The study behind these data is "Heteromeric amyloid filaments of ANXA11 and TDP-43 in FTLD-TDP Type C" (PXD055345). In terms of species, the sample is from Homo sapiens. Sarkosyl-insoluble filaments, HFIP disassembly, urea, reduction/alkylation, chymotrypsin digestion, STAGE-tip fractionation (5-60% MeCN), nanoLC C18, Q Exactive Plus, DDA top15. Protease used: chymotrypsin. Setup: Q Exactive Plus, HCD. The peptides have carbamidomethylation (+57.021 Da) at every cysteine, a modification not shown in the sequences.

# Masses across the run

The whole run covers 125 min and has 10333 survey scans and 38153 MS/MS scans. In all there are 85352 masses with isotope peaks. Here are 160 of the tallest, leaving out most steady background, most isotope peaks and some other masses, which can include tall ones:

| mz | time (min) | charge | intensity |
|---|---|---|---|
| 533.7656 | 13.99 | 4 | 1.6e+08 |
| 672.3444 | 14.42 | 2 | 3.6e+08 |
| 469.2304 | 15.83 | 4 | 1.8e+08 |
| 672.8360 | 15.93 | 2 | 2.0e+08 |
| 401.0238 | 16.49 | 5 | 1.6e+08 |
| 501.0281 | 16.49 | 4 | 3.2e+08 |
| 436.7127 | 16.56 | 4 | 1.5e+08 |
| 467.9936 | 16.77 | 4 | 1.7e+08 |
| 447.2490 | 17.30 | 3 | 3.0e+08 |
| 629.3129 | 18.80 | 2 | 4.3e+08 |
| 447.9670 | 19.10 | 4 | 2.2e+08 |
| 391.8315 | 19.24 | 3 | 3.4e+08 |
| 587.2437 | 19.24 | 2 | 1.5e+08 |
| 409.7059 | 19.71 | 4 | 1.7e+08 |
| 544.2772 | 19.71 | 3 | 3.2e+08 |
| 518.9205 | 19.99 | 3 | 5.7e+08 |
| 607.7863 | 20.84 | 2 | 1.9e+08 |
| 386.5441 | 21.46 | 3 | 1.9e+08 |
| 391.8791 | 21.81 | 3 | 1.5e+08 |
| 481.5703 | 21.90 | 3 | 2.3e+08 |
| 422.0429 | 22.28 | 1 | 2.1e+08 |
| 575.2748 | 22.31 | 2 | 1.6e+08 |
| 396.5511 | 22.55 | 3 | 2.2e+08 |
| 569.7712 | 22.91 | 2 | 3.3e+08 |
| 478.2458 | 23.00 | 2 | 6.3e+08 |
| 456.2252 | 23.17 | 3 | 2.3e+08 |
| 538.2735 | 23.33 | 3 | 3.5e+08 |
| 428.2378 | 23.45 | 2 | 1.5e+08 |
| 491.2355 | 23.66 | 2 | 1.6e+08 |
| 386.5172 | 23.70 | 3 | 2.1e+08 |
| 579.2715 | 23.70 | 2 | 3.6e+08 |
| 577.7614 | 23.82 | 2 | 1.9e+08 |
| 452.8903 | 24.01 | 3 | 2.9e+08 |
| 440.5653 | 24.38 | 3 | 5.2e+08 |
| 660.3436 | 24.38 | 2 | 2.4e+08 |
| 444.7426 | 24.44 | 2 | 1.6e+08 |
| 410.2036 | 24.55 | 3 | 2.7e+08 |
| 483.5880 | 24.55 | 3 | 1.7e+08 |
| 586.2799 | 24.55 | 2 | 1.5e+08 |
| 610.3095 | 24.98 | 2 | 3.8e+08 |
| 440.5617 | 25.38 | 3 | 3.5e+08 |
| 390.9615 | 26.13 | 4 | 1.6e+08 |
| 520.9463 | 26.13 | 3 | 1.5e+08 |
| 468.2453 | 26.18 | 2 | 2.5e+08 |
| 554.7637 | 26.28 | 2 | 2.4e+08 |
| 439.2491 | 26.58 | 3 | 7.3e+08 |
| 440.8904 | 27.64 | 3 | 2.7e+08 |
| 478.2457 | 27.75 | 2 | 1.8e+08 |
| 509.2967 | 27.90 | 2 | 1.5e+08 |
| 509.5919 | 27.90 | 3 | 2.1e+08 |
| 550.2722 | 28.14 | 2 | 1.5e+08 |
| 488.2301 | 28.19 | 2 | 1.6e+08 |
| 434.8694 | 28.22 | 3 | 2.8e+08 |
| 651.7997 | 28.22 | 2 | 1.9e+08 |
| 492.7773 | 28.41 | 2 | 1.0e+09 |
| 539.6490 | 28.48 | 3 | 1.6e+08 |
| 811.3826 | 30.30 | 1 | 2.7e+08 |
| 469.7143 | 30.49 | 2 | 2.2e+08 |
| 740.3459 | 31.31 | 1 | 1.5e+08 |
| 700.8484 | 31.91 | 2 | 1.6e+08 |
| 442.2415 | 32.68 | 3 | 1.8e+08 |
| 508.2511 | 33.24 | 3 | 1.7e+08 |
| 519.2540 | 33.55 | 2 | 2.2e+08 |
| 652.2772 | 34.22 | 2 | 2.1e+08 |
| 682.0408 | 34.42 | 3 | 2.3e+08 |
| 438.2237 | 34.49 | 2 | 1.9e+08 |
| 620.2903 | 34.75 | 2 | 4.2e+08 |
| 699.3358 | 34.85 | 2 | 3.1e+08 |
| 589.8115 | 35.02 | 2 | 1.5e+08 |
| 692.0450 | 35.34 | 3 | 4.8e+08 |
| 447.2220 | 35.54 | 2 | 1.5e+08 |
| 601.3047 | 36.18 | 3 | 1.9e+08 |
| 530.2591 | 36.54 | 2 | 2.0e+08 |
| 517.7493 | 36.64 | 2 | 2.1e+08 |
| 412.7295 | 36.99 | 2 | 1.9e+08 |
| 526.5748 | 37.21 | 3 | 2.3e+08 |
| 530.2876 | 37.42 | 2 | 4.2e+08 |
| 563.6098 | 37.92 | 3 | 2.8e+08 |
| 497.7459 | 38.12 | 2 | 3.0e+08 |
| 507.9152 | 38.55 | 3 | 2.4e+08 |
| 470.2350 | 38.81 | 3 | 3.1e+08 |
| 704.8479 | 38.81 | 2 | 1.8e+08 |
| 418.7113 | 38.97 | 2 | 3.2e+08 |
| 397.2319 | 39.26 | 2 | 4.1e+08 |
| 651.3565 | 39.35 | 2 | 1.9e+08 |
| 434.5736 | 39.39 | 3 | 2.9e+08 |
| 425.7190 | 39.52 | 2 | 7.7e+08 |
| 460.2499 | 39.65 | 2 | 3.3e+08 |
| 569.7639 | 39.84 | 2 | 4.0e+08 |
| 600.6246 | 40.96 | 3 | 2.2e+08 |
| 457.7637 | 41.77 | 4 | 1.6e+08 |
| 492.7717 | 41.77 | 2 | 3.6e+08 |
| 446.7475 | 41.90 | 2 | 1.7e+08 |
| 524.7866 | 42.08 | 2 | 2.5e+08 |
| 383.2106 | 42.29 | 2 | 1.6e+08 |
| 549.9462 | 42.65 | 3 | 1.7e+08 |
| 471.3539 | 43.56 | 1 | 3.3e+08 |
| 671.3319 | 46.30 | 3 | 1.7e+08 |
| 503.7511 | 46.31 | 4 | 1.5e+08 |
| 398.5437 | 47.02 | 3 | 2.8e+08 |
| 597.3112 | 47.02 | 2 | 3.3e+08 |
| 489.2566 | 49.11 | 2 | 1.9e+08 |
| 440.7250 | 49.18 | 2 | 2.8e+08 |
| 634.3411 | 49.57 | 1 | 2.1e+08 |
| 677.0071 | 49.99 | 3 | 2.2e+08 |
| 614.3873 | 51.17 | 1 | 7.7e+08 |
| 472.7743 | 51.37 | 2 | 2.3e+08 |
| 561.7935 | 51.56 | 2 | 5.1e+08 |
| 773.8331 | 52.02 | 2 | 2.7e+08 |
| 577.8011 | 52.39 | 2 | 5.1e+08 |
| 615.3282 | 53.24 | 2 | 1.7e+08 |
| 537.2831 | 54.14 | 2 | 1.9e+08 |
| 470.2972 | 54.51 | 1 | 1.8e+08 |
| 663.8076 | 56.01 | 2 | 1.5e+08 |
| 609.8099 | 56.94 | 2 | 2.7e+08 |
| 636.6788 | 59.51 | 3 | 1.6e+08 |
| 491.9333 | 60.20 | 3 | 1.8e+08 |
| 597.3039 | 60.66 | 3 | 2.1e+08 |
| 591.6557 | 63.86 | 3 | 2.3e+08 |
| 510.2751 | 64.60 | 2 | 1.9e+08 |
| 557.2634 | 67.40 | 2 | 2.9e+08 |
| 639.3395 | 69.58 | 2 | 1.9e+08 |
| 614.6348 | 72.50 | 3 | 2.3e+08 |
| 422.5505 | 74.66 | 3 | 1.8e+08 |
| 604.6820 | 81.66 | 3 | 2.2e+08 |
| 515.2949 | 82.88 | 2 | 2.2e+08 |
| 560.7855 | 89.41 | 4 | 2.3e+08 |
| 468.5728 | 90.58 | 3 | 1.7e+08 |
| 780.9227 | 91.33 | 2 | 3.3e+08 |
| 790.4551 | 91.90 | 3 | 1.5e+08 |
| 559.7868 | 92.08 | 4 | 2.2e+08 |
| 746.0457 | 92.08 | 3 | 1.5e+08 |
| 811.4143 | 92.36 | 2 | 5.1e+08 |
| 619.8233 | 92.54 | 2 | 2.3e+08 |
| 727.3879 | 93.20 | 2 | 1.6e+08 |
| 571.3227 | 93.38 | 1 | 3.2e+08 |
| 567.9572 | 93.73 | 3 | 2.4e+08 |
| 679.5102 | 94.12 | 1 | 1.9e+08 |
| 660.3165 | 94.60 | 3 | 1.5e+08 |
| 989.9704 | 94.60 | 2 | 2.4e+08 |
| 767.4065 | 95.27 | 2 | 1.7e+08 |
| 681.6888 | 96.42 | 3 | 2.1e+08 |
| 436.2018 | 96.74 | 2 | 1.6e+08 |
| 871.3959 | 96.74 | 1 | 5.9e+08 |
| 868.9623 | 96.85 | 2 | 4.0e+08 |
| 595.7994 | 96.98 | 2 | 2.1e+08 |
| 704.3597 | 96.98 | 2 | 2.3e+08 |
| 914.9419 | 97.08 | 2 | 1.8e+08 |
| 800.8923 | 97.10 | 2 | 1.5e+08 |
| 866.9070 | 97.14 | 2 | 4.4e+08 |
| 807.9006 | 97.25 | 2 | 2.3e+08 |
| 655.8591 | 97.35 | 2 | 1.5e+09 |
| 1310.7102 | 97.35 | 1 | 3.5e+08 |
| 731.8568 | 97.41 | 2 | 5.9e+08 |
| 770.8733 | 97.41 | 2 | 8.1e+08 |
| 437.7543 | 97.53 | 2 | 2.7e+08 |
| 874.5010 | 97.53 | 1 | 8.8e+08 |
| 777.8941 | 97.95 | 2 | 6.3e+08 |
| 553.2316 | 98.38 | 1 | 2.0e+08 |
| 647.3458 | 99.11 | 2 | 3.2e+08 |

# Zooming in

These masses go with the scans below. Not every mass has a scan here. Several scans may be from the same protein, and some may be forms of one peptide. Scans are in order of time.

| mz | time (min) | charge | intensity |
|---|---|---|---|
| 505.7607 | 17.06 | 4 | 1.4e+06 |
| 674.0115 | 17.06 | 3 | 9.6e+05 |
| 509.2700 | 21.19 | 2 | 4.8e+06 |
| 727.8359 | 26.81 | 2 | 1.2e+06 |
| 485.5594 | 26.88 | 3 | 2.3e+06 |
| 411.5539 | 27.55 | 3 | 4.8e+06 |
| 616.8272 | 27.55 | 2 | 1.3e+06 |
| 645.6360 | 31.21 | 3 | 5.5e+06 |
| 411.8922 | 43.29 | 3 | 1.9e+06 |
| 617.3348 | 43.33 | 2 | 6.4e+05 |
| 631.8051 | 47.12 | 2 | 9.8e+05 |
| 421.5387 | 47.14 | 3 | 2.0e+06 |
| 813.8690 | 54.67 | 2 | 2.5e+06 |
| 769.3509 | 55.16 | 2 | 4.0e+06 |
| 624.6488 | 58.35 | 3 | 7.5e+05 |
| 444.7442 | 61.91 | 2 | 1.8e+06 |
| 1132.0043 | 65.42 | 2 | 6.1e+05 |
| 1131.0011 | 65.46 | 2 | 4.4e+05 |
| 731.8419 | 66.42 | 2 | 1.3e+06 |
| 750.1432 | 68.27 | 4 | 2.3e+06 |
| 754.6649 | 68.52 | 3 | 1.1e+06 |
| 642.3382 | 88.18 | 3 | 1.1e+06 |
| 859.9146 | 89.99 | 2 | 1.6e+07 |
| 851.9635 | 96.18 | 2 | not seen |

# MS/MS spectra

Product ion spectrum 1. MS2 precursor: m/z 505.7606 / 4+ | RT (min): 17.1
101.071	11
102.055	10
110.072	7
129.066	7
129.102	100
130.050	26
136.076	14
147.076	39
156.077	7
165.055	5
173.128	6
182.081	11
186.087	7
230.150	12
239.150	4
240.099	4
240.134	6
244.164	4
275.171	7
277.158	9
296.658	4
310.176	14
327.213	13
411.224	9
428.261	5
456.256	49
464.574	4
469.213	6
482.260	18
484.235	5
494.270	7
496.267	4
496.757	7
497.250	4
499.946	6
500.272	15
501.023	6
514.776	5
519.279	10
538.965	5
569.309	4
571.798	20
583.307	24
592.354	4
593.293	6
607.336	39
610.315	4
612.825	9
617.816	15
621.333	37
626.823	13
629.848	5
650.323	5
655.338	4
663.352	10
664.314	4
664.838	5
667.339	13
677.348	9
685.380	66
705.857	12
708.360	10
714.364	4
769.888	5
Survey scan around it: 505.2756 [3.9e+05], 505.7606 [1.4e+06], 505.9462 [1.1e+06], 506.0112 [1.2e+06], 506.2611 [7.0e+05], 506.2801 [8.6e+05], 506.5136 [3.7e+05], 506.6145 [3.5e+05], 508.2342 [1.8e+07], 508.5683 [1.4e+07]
Peptide: RVAEPAQREQSTGQATKY
Match probability: 0.99
Protein: Copine-6 (CPNE6, O95741)
Interpreted peaks: y1 = 182.08, y2 = 310.18, y3 = 411.22, y4 = 482.26, y5 = 610.32, y6 = 667.34, b3 = 327.21, b4 = 456.26, b5(2+) = 277.16, b9(2+) = 519.28, b10(2+) = 583.31, b11(2+) = 626.82, b12(2+) = 677.35, b13(2+) = 705.86, b14(2+) = 769.89, y2-17(2+) = 147.08, y5-17 = 593.29, y5-18(2+) = 296.66, b2-17 = 239.15, b11-18(2+) = 617.82, a4 = 428.26, imm Q = 101.07, imm E = 102.06, imm Y = 136.08

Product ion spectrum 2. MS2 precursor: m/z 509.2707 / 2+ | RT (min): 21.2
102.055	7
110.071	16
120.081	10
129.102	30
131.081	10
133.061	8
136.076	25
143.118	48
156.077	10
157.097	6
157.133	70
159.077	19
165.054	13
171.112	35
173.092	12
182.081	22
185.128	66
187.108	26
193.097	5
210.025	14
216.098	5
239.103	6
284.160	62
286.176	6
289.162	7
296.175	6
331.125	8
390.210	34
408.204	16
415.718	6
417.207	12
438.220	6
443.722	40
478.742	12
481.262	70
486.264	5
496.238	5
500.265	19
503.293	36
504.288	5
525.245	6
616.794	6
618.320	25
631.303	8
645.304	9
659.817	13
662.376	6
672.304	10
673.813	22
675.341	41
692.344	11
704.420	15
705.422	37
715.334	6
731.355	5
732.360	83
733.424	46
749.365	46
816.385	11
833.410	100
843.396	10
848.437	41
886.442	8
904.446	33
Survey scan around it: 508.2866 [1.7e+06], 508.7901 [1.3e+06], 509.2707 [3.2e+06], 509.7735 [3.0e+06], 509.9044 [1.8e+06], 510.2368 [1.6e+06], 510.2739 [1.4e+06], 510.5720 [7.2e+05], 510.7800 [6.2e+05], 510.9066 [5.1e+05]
Peptide: LATGGDITRN
Match probability: 0.99
Protein: Serine/threonine-protein kinase OSR1 (OXSR1, O95747)
Interpreted peaks: y1 = 133.06, y2 = 289.16, y3 = 390.21, y4 = 503.29, y5 = 618.32, y6 = 675.34, y7 = 732.36, y8 = 833.41, y8(2+) = 417.21, y9 = 904.45, b2 = 185.13, b3 = 286.18, y4-17 = 486.26, y7-17 = 715.33, y8-17 = 816.39, y8-18(2+) = 408.20, y9-18 = 886.44, y9-18(2+) = 443.72, a2 = 157.13, precursor-18(2+) = 500.27, internal-TG-28 = 131.08, internal-TG = 159.08, internal-AT = 173.09, internal-TGG = 216.10, internal-TGGD = 331.13

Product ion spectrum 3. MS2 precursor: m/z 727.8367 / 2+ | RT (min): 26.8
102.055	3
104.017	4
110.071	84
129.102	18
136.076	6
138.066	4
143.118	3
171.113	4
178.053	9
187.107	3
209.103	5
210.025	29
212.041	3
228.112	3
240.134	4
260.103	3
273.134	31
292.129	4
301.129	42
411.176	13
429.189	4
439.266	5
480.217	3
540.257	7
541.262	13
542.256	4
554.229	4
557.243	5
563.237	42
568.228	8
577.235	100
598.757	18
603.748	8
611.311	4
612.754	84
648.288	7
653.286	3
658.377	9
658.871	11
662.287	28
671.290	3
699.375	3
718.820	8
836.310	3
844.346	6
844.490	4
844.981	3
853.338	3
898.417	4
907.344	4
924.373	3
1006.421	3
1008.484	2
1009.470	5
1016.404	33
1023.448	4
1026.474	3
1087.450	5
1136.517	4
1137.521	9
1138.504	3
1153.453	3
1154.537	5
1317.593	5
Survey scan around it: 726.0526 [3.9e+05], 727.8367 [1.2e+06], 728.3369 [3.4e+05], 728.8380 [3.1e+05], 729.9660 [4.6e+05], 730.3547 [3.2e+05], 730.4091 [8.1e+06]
Peptide: HYQQTGEGDHAVL
Match probability: 0.99
Protein: Serine hydrolase BPHL (BPHL, Q86WA6)
Interpreted peaks: y4 = 439.27, y6 = 611.31, y9 = 898.42, y10 = 1026.47, y11 = 1154.54, y12 = 1317.59, b2 = 301.13, b3 = 429.19, b4 = 557.24, b7 = 844.35, b9 = 1016.40, b10 = 1153.45, b10(2+) = 577.24, b11(2+) = 612.75, b12(2+) = 662.29, y10-18 = 1008.48, y10-17 = 1009.47, y11-18 = 1136.52, y11-17 = 1137.52, b3-18 = 411.18, b10-18(2+) = 568.23, b11-18(2+) = 603.75, b12-18(2+) = 653.29, a2 = 273.13, precursor-18(2+) = 718.82, internal-AV-28 = 143.12, internal-AV = 171.11, internal-HA = 209.10, internal-YQ = 292.13, imm E = 102.06, imm H = 110.07, imm Y = 136.08

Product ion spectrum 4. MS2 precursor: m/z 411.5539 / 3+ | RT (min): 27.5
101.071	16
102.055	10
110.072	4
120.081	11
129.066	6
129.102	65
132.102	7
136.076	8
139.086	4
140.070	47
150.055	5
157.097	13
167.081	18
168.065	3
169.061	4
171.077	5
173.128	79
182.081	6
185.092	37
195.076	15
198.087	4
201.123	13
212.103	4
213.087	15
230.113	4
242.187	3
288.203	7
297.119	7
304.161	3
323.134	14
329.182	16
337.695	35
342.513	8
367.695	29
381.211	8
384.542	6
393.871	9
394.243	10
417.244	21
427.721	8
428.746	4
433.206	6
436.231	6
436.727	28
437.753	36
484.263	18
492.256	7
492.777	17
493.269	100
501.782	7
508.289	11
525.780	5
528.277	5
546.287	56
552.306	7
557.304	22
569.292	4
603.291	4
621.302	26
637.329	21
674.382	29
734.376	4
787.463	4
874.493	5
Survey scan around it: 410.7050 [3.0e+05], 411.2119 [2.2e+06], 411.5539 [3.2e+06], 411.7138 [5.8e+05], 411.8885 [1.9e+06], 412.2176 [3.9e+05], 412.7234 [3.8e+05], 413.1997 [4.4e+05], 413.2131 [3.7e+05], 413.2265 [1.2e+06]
Peptide: ETQSLKEERL
Match probability: 0.99
Protein: Mitochondrial proton/calcium exchanger protein (LETM1, O95202)
Interpreted peaks: y1 = 132.10, y2 = 288.20, y3 = 417.24, y4 = 546.29, y5 = 674.38, y5(2+) = 337.70, y6 = 787.46, y7 = 874.49, y7(2+) = 437.75, y8(2+) = 501.78, y9(2+) = 552.31, y4-18 = 528.28, y5-17(2+) = 329.18, y7-18(2+) = 428.75, y8-18(2+) = 492.78, y8-17(2+) = 493.27, b2-18 = 213.09, a1 = 102.06, imm Q = 101.07

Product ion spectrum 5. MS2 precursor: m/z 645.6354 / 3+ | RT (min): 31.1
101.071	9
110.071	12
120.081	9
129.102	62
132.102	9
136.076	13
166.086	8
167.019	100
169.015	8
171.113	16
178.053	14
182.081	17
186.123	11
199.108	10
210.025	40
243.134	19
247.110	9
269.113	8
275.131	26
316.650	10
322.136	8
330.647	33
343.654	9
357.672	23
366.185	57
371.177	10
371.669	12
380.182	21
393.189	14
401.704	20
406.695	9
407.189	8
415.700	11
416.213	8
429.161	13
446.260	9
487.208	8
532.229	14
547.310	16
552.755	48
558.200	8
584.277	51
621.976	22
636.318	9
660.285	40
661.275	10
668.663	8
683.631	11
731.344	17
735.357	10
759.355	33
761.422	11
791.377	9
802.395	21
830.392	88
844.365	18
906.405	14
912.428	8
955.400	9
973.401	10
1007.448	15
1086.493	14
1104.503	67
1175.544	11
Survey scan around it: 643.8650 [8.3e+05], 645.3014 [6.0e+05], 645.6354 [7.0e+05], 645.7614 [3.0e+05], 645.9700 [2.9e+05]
Peptide: not identified

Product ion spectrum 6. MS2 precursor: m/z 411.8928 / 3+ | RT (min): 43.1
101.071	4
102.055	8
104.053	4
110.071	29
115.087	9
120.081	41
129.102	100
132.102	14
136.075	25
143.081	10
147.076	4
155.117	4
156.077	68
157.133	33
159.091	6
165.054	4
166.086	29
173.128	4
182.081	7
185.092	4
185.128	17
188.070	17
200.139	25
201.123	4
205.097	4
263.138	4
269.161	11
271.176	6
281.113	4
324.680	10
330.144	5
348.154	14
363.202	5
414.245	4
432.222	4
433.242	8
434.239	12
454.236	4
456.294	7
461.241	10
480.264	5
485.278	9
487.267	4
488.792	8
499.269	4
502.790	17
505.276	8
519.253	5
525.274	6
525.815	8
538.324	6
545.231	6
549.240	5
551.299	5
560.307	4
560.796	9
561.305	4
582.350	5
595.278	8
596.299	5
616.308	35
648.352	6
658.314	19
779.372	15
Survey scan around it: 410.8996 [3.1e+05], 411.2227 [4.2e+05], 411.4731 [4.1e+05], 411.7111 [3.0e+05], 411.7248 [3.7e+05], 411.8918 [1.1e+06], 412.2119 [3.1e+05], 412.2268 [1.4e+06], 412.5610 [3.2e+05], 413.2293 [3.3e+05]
Peptide: IAAAKYPSYIH
Match probability: 0.99
Protein: Serine hydrolase BPHL (BPHL, Q86WA6)
Interpreted peaks: y1 = 156.08, y2 = 269.16, y3 = 432.22, y4 = 519.25, y5 = 616.31, y6 = 779.37, y7(2+) = 454.24, y9(2+) = 525.27, y10(2+) = 560.80, b2 = 185.13, a2 = 157.13, internal-AAK = 271.18, internal-YPS-18 = 330.14, internal-YPS = 348.15, internal-AKY = 363.20, internal-AAKY = 434.24, internal-PSYI = 461.24, imm H = 110.07, imm Y = 136.08

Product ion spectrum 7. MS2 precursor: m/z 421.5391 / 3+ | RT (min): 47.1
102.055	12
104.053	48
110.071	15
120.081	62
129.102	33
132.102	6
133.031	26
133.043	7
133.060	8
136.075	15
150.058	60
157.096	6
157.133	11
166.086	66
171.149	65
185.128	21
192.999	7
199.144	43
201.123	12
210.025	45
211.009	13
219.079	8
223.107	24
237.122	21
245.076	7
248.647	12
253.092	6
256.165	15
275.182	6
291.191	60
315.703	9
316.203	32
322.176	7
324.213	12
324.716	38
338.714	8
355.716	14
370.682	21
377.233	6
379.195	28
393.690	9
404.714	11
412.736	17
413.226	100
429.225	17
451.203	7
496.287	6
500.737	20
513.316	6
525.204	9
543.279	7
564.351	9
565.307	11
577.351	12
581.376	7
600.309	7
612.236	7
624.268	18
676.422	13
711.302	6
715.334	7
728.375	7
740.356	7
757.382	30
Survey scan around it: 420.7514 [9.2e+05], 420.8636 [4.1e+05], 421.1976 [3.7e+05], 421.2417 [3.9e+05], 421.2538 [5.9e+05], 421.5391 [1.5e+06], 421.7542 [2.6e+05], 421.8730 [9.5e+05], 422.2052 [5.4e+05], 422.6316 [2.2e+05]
Peptide: ERDAKDAVDLM
Match probability: 0.90
Protein: Serine hydrolase BPHL (BPHL, Q86WA6)
Interpreted peaks: y1 = 150.06, b5 = 600.31, b6 = 715.33, b7(2+) = 393.69, b9(2+) = 500.74, a1 = 102.06, imm M = 104.05

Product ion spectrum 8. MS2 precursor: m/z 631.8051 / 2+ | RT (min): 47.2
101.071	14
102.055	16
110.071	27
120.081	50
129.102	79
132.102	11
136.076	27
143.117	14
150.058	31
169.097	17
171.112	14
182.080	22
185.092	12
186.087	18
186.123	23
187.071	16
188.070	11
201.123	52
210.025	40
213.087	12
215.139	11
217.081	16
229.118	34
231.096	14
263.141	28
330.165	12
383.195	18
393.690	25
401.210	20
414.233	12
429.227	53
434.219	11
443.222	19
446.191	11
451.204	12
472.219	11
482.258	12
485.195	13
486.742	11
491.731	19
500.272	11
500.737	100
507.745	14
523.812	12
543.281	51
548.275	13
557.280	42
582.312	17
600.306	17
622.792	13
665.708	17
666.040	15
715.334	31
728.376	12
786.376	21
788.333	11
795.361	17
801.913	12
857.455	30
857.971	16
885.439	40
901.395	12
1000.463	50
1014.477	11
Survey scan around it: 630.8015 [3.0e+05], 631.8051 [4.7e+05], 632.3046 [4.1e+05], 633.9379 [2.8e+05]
Same neutral mass as scan 7, at another charge and at about the same time. Recurring here: scan 7's b5, b6, b7(2+), b9(2+) and y1.
Peptide: ERDAKDAVDLM
Match probability: 0.99
Protein: Serine hydrolase BPHL (BPHL, Q86WA6)
Interpreted peaks: y1 = 150.06, y2 = 263.14, y5 = 548.28, b4 = 472.22, b5 = 600.31, b6 = 715.33, b7 = 786.38, b7(2+) = 393.69, b8 = 885.44, b8(2+) = 443.22, b9 = 1000.46, b9(2+) = 500.74, b10(2+) = 557.28, b8-18(2+) = 434.22, b9-18(2+) = 491.73, a1 = 102.06, precursor-18(2+) = 622.79, internal-KDAV = 414.23

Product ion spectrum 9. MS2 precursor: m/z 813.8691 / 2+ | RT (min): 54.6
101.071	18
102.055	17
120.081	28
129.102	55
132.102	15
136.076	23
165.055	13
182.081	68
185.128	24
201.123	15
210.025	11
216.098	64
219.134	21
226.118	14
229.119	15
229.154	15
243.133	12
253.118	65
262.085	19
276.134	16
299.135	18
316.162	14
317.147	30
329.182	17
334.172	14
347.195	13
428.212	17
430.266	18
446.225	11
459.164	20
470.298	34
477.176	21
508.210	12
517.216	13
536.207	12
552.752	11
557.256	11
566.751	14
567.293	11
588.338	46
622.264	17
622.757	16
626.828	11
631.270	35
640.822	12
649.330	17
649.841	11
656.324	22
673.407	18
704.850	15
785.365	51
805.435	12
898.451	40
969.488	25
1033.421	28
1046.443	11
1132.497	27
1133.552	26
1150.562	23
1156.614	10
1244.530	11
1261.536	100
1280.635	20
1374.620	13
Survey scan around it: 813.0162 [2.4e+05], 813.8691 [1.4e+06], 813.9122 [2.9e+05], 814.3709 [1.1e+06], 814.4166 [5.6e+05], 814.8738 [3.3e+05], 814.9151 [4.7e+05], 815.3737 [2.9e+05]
Peptide: TNTCPSDKEVEIAY
Match probability: 0.99
Protein: Chloride intracellular channel protein 4 (CLIC4, Q9Y696)
Interpreted peaks: y1 = 182.08, y2 = 253.12, y10 = 1150.56, b2 = 216.10, b3 = 317.15, b4 = 477.18, b9 = 1033.42, b9(2+) = 517.22, b10 = 1132.50, b10(2+) = 566.75, b11 = 1261.54, b11(2+) = 631.27, b12 = 1374.62, b3-18 = 299.14, b4-18 = 459.16, b9-18(2+) = 508.21, b11-18(2+) = 622.26, b11-17(2+) = 622.76, internal-IA = 185.13, internal-EV-28 = 201.12, internal-EV = 229.12, internal-EI = 243.13, internal-TC = 262.09, internal-PSDK = 428.21, internal-PSDKE = 557.26, internal-PSDKEV = 656.32, imm E = 102.06, imm Y = 136.08

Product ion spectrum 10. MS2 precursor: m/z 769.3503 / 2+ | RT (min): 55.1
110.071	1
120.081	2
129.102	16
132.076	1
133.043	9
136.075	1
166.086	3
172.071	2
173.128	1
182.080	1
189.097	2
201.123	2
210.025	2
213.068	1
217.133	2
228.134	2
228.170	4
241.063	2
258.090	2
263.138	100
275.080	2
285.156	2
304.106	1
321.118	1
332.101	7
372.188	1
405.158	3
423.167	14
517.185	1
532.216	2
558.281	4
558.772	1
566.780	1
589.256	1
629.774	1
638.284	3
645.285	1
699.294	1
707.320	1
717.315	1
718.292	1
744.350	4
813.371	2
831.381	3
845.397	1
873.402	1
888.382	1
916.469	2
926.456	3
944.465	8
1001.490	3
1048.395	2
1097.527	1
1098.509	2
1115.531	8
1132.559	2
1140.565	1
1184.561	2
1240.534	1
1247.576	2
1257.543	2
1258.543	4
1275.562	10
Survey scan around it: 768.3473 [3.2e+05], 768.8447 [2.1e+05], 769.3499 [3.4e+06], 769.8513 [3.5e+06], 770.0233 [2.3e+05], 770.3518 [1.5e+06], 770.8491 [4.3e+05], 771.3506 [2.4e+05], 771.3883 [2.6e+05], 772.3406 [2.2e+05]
Peptide: VKAGSDGESIGNCPF
Match probability: 0.98
Protein: Chloride intracellular channel protein 4 (CLIC4, Q9Y696) (or a close relative)
Interpreted peaks: y1 = 166.09, y2 = 263.14, y3 = 423.17, y6 = 707.32, b2 = 228.17, b6 = 558.28, b8 = 744.35, b9 = 831.38, b10 = 944.47, b11 = 1001.49, b12 = 1115.53, b13 = 1275.56, b13(2+) = 638.28, y3-18 = 405.16, b9-18 = 813.37, b10-18 = 926.46, b12-18 = 1097.53, b12-17 = 1098.51, b13-18 = 1257.54, b13-17 = 1258.54, b13-17(2+) = 629.77, a10 = 916.47, internal-GN = 172.07, internal-SI-28 = 173.13, internal-SI = 201.12, internal-CP = 258.09, internal-NC = 275.08, internal-IGN = 285.16, internal-GNC = 332.10, internal-SIGN = 372.19, imm F = 120.08, imm C(cam) = 133.04

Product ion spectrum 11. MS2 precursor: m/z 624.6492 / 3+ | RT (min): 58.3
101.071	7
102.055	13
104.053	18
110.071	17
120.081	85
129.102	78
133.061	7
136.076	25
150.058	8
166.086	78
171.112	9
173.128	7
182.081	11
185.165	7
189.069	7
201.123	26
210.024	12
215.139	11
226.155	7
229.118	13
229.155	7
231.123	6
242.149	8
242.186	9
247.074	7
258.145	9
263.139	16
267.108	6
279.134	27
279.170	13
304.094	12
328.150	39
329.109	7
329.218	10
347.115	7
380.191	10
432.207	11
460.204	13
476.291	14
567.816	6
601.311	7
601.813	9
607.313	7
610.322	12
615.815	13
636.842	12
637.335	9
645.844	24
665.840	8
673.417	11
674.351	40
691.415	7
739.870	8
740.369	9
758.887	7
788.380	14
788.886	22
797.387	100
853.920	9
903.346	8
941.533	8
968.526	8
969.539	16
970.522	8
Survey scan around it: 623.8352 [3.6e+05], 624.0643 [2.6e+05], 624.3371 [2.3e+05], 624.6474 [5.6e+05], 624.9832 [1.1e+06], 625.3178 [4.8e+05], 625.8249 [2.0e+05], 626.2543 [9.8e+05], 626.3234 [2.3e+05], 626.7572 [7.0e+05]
Peptide: KLSPKHPESNTAGMDIF
Match probability: 0.99
Protein: Chloride intracellular channel protein 4 (CLIC4, Q9Y696)
Interpreted peaks: y1 = 166.09, y2 = 279.17, b2 = 242.19, b3 = 329.22, b6 = 691.42, b11(2+) = 610.32, b12(2+) = 645.84, b13(2+) = 674.35, b14(2+) = 739.87, b15(2+) = 797.39, b16(2+) = 853.92, b6-18 = 673.42, b11-18(2+) = 601.31, b11-17(2+) = 601.81, b12-18(2+) = 636.84, b12-17(2+) = 637.34, b13-17(2+) = 665.84, b15-18(2+) = 788.38, internal-LS-28 = 173.13, internal-GM = 189.07, internal-LS = 201.12, internal-PK = 226.16, internal-DI = 229.12, internal-MD = 247.07, internal-GMD = 304.09, imm E = 102.06, imm M = 104.05, imm H = 110.07, imm F = 120.08, b14(2+) iso1 = 740.37, b15-18(2+) iso1 = 788.89

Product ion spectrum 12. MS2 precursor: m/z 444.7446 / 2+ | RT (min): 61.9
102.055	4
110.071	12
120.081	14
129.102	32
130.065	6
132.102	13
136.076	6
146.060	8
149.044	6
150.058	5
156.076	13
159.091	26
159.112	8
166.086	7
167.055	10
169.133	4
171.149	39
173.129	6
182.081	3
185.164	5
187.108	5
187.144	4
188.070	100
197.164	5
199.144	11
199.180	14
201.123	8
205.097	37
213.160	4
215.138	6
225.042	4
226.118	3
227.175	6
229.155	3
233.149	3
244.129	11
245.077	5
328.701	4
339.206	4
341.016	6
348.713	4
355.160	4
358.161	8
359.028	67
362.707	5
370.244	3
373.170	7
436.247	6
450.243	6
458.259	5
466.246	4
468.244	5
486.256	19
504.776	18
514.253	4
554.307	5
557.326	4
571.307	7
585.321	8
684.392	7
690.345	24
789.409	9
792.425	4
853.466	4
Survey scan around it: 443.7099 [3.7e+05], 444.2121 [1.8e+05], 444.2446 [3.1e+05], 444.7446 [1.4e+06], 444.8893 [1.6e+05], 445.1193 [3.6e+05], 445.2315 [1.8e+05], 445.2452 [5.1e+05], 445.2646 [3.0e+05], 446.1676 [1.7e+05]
Peptide: VVKDELW
Match probability: 0.95
Protein: Serine/threonine-protein kinase OSR1 (OXSR1, O95747) (or a close relative)
Interpreted peaks: y1 = 205.10, y5 = 690.35, y6 = 789.41, b2 = 199.14, b5 = 571.31, b6 = 684.39, a2 = 171.15, internal-KDE-18 = 355.16, internal-DEL = 358.16, internal-KDE = 373.17, internal-KDEL = 486.26, imm E = 102.06, imm W = 159.09

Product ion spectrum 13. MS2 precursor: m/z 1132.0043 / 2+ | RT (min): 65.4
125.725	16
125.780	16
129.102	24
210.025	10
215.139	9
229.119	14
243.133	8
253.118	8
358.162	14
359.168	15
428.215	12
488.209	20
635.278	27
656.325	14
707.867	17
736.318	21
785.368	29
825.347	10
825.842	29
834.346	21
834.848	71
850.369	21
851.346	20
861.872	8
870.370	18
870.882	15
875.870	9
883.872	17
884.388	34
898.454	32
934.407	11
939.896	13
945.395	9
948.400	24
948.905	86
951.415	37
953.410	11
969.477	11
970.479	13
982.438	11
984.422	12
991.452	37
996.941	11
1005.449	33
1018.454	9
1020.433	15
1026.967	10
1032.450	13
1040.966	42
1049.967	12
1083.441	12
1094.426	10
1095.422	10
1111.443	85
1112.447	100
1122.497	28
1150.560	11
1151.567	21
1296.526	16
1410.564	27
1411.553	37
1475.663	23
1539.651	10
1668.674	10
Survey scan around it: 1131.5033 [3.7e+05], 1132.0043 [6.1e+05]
Peptide: SRDEFTN[Deamidated]TCPSDKEVEIAY selected as M+1
Match probability: 0.90
Protein: Chloride intracellular channel protein 4 (CLIC4, Q9Y696)
Interpreted peaks: y2 = 253.12, y10 = 1150.56, b3 = 359.17, b4 = 488.21, b5 = 635.28, b6 = 736.32, b7 = 851.35, b9 = 1112.45, b11 = 1296.53, b12 = 1411.55, b13 = 1539.65, b14 = 1668.67, b14(2+) = 834.85, b15(2+) = 884.39, b16(2+) = 948.91, b17(2+) = 1005.45, b18(2+) = 1040.97, b7-17 = 834.35, b8-18 = 934.41, b9-18 = 1094.43, b9-17 = 1095.42, b14-18(2+) = 825.84, b15-17(2+) = 875.87, b16-18(2+) = 939.90, b17-17(2+) = 996.94, b18-17(2+) = 1032.45, precursor-18(2+) = 1122.50, internal-EI-28 = 215.14, internal-EV = 229.12, internal-EI = 243.13, internal-EVE = 358.16, internal-PSDK = 428.22, internal-PSDKEV = 656.33, y10 iso1 = 1151.57

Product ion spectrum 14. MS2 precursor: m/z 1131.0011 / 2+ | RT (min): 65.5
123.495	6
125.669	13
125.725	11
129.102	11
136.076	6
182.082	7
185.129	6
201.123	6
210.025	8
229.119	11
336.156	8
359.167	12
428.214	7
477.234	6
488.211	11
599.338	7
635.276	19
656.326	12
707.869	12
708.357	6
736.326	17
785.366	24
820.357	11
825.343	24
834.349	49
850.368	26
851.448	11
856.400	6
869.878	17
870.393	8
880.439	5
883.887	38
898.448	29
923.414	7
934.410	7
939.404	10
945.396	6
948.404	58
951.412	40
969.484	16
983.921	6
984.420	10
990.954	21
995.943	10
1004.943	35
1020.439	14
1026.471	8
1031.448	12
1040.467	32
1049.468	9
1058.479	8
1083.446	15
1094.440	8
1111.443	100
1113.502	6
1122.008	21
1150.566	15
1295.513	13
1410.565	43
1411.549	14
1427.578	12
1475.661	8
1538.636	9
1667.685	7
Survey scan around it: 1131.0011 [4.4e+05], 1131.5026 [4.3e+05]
Compared with scan 9, this peptide measures about 634.26 Da heavier. Recurring here: that scan's y1 and y10. Shifted by that mass, divided by the ion's charge: scan 9's b2 to 850.37 (b7 here), b3 to 951.41 (b8 here), b4 to 1111.44 (b9 here), b9 to 1667.69 (b14 here), b9(2+) to 834.35 (b14(2+) here).
Peptide: SRDEFTNTCPSDKEVEIAY
Match probability: 0.99
Protein: Chloride intracellular channel protein 4 (CLIC4, Q9Y696)
Interpreted peaks: y1 = 182.08, y7 = 851.45, y10 = 1150.57, b3 = 359.17, b4 = 488.21, b5 = 635.28, b6 = 736.33, b7 = 850.37, b8 = 951.41, b9 = 1111.44, b11 = 1295.51, b12 = 1410.57, b13 = 1538.64, b14 = 1667.69, b14(2+) = 834.35, b15(2+) = 883.89, b16(2+) = 948.40, b17(2+) = 1004.94, b18(2+) = 1040.47, y4-18 = 477.23, b14-18(2+) = 825.34, b16-18(2+) = 939.40, b17-18(2+) = 995.94, b18-18(2+) = 1031.45, a8 = 923.41, a9 = 1083.45, precursor-18(2+) = 1122.01, internal-IA = 185.13, internal-EV-28 = 201.12, internal-EV = 229.12, internal-PSDK = 428.21, internal-PSDKEV = 656.33, imm Y = 136.08

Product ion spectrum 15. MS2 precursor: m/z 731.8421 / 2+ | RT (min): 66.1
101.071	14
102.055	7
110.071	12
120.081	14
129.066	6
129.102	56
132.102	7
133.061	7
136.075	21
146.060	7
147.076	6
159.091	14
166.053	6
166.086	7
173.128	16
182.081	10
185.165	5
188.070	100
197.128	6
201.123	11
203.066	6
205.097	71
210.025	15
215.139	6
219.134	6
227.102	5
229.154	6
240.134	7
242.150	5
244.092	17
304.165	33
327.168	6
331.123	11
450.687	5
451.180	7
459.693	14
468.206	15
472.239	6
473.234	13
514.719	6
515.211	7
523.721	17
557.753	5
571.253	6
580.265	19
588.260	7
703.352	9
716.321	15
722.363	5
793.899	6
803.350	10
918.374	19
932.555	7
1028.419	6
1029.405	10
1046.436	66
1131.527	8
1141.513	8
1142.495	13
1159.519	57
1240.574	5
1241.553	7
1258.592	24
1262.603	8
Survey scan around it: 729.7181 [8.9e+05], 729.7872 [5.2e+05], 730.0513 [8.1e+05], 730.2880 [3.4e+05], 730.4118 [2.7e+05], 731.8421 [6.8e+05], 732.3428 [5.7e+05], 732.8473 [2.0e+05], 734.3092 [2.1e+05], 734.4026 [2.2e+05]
Peptide: KTNEDQSDQLVW
Match probability: 0.99
Protein: Copine-6 (CPNE6, O95741)
Interpreted peaks: y1 = 205.10, y2 = 304.17, b4 = 473.23, b5 = 588.26, b6 = 716.32, b7 = 803.35, b8 = 918.37, b8(2+) = 459.69, b9 = 1046.44, b9(2+) = 523.72, b10 = 1159.52, b10(2+) = 580.27, b11 = 1258.59, b3-17 = 327.17, b8-18(2+) = 450.69, b8-17(2+) = 451.18, b9-18 = 1028.42, b9-17 = 1029.41, b9-18(2+) = 514.72, b9-17(2+) = 515.21, b10-18 = 1141.51, b10-17 = 1142.50, b10-18(2+) = 571.25, b11-18 = 1240.57, b11-17 = 1241.55, a10 = 1131.53, internal-SD = 203.07, internal-QL = 242.15, internal-NE = 244.09, internal-DQS = 331.12, imm Q = 101.07, imm E = 102.06, imm W = 159.09

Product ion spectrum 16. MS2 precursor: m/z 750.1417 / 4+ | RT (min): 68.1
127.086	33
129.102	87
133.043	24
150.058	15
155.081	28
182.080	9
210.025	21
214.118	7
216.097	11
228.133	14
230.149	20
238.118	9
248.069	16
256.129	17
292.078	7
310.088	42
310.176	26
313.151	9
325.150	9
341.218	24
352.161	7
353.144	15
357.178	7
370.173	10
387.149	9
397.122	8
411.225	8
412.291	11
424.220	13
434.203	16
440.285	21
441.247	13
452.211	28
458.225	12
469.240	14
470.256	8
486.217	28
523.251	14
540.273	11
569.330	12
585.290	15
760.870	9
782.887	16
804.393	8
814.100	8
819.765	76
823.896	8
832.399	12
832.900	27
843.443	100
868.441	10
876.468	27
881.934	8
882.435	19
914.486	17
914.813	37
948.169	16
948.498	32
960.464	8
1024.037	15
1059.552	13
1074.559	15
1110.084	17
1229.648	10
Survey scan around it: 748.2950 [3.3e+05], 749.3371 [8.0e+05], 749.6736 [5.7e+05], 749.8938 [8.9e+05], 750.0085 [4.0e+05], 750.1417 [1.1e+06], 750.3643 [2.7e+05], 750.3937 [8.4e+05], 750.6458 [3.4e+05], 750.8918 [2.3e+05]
Peptide: GPTNVAPIIN[Deamidated]RVAEPAQREQSTGQATKY
Match probability: 0.50
Other candidates: GPTNVAPIINRVAEPAQREQSTGQATKY selected as M+1 - 0.40
The 1 Da shift has two readings: isotope or deamidation.
Protein: Copine-6 (CPNE6, O95741)
Interpreted peaks, assuming the first: y1 = 182.08, y2 = 310.18, y3 = 411.23, y14(2+) = 782.89, y22(2+) = 1229.65, y25(3+) = 914.81, y26(3+) = 948.50, b2 = 155.08, b3 = 256.13, b4 = 370.17, b5 = 469.24, b6 = 540.27, b3-18 = 238.12, b4-18 = 352.16, b4-17 = 353.14, b5-17 = 452.21, b6-17 = 523.25, a2 = 127.09, a3 = 228.13, a5 = 441.25, internal-PTN = 313.15

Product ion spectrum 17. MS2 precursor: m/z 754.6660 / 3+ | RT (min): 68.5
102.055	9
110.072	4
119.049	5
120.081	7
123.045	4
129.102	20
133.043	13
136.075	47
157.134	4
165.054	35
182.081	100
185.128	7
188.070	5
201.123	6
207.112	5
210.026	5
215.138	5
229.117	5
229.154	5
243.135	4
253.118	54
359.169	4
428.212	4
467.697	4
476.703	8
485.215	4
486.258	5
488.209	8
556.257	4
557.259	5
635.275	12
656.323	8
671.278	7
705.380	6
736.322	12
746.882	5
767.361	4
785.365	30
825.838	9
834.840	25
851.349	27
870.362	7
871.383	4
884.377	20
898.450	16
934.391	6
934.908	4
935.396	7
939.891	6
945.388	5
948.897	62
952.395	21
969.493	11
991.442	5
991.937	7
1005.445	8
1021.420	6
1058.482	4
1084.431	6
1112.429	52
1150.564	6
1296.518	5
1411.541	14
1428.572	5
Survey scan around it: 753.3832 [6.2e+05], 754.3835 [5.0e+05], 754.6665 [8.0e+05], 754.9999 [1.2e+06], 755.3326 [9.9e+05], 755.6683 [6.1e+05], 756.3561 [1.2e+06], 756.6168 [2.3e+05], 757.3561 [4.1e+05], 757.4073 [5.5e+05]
Compared with scan 14, the neutral mass is about 0.99 Da heavier. Shared peaks include that scan's b3, b4, b5, b6, y1 and y10. Shifted by that mass: scan 14's b7 to 851.35, b8 to 952.40, b9 to 1112.43, b11 to 1296.52, b12 to 1411.54.
Peptide: SRDEFTN[Deamidated]TCPSDKEVEIAY
Match probability: 0.99
Protein: Chloride intracellular channel protein 4 (CLIC4, Q9Y696)
Interpreted peaks: y1 = 182.08, y2 = 253.12, y10 = 1150.56, b3 = 359.17, b4 = 488.21, b5 = 635.28, b6 = 736.32, b7 = 851.35, b8 = 952.40, b8(2+) = 476.70, b9 = 1112.43, b11 = 1296.52, b12 = 1411.54, b14(2+) = 834.84, b15(2+) = 884.38, b16(2+) = 948.90, b17(2+) = 1005.45, b8-18 = 934.39, b8-18(2+) = 467.70, b14-18(2+) = 825.84, b16-18(2+) = 939.89, a9 = 1084.43, internal-IA-28 = 157.13, internal-IA = 185.13, internal-EV-28 = 201.12, internal-EI-28 = 215.14, internal-EV = 229.12, internal-EI = 243.14, internal-PSDK = 428.21, internal-KEVE = 486.26, internal-PSDKE = 557.26, internal-PSDKEV = 656.32, imm E = 102.06, imm F = 120.08, imm C(cam) = 133.04, imm Y = 136.08

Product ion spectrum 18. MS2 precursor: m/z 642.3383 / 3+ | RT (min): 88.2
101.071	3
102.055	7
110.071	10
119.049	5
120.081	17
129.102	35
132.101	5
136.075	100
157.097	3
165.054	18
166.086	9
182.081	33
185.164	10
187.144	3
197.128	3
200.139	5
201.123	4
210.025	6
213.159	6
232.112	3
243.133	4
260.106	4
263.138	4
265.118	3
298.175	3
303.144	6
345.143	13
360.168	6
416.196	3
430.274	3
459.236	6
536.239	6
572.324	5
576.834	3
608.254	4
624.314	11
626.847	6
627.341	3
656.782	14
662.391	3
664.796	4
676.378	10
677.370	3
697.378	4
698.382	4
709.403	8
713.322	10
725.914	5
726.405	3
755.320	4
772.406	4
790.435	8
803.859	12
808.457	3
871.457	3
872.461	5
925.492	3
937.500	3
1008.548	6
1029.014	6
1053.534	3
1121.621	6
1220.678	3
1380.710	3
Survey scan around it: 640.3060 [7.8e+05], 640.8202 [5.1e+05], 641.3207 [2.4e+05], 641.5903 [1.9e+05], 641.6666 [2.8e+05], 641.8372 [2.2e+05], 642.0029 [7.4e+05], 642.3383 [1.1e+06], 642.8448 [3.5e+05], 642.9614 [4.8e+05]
Peptide: AKCVLAEVPRQVVEYY selected as M+1
Match probability: 0.99
Protein: Copine-6 (CPNE6, O95741)
Interpreted peaks: y1 = 182.08, y2 = 345.14, y8 = 1053.53, b2 = 200.14, b3 = 360.17, b4 = 459.24, b5 = 572.32, b7 = 772.41, b8 = 871.46, b11(2+) = 626.85, b12(2+) = 676.38, b13(2+) = 725.91, b14(2+) = 790.44, internal-PRQVVE = 709.40, imm Q = 101.07, imm E = 102.06, imm Y = 136.08, b8 iso1 = 872.46

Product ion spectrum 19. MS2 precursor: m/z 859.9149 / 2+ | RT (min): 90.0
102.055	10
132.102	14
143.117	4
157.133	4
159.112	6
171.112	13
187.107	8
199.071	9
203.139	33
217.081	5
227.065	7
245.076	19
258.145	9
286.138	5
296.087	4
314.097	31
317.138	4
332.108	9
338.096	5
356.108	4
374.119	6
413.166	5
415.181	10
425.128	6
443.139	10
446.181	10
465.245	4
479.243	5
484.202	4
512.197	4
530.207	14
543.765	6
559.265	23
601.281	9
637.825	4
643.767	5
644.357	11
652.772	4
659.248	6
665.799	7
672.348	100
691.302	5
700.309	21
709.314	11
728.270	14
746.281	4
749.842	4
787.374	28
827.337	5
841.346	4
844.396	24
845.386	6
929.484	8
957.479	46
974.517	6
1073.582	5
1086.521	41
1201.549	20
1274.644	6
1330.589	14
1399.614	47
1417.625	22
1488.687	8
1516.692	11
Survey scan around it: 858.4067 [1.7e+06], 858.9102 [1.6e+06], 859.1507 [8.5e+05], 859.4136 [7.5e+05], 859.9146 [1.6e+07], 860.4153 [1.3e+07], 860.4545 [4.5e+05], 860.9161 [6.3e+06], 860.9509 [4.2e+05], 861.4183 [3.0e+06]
Peptide: SDEQWVEVERTEVL
Match probability: 0.90
Protein: Copine-6 (CPNE6, O95741)
Interpreted peaks: y1 = 132.10, y8 = 974.52, y9 = 1073.58, b3 = 332.11, y8-17 = 957.48, y8-17(2+) = 479.24, b3-18 = 314.10, b4-17 = 443.14, imm E = 102.06

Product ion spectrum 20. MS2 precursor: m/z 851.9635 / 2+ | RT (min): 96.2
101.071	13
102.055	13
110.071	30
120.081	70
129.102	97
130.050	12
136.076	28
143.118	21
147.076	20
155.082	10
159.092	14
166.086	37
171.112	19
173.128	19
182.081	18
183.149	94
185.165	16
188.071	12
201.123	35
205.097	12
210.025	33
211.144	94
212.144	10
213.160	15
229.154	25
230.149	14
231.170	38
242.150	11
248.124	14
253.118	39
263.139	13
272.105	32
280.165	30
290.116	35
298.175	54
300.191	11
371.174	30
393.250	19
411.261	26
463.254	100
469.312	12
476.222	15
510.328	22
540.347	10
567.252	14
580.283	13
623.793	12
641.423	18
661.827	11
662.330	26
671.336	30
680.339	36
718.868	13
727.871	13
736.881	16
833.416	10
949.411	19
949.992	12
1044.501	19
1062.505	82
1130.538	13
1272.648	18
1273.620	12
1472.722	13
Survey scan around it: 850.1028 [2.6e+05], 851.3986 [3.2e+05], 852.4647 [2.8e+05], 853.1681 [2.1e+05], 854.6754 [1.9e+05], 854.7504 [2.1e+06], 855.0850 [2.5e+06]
Peptide: SSGSGSQETKIPISLVL
Match probability: 0.90
Protein: Serine/threonine-protein kinase OSR1 (OXSR1, O95747)
Interpreted peaks: y2 = 231.17, y6 = 641.42, b10 = 949.41, b11 = 1062.51, b12(2+) = 580.28, b13 = 1272.65, b14(2+) = 680.34, b15(2+) = 736.88, y2-18 = 213.16, b11-18 = 1044.50, b14-18(2+) = 671.34, b15-18(2+) = 727.87, a2 = 147.08, imm Q = 101.07, imm E = 102.06

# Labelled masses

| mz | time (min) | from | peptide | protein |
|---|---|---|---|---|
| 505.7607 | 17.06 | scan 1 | RVAEPAQREQSTGQATKY | CPNE6 |
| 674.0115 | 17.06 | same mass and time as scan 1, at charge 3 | RVAEPAQREQSTGQATKY | CPNE6 |
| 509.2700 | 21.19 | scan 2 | LATGGDITRN | OXSR1 |
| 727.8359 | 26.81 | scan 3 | HYQQTGEGDHAVL | BPHL |
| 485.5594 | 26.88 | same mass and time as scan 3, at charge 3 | HYQQTGEGDHAVL | BPHL |
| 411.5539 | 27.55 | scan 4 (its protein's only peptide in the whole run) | ETQSLKEERL | LETM1 (rests on one peptide) |
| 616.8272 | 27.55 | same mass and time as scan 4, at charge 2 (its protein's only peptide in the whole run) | ETQSLKEERL | LETM1 (rests on one peptide) |
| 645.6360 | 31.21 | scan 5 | unlabelled | - |
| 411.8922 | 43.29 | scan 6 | IAAAKYPSYIH | BPHL |
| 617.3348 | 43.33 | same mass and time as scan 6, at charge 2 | IAAAKYPSYIH | BPHL |
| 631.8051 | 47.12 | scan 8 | ERDAKDAVDLM | BPHL |
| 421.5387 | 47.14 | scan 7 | ERDAKDAVDLM | BPHL |
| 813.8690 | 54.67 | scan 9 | TNTCPSDKEVEIAY | CLIC4 |
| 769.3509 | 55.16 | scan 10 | VKAGSDGESIGNCPF | CLIC4 (or a close relative) |
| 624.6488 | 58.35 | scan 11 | KLSPKHPESNTAGMDIF | CLIC4 |
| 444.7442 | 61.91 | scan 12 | VVKDELW | OXSR1 (or a close relative) |
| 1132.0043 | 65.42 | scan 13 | SRDEFTN[Deamidated]TCPSDKEVEIAY selected as M+1 | CLIC4 |
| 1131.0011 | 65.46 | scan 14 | SRDEFTNTCPSDKEVEIAY | CLIC4 |
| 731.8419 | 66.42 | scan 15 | KTNEDQSDQLVW | CPNE6 |
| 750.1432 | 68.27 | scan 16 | GPTNVAPIIN[Deamidated]RVAEPAQREQSTGQATKY (uncertain) | CPNE6 |
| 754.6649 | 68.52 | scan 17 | SRDEFTN[Deamidated]TCPSDKEVEIAY | CLIC4 |
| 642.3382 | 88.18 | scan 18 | AKCVLAEVPRQVVEYY selected as M+1 | CPNE6 |
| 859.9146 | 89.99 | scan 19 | SDEQWVEVERTEVL | CPNE6 |
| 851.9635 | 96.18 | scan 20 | SSGSGSQETKIPISLVL | OXSR1 |

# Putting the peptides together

- Scans 1, 15, 16, 18 and 19: 5 peptides of Copine-6 (CPNE6, O95741). These scans cover residues 50-63, 180-191, 408-435 and 519-534 of its 557 residues.
- Scans 2, 12 and 20: 3 peptides of Serine/threonine-protein kinase OSR1 (OXSR1, O95747). These scans cover residues 83-89, 171-180 and 422-438 of its 527 residues. 1 of the peptides could also come from a close relative.
- Scans 3, 6, 7 and 8: 3 peptides of Serine hydrolase BPHL (BPHL, Q86WA6). These scans cover residues 52-64, 115-125 and 147-157 of its 291 residues.
- Scans 9, 10, 11, 13, 14 and 17: 4 peptides of Chloride intracellular channel protein 4 (CLIC4, Q9Y696). These scans cover residues 23-37, 106-122 and 226-244 of its 253 residues. 1 of the peptides could also come from a close relative.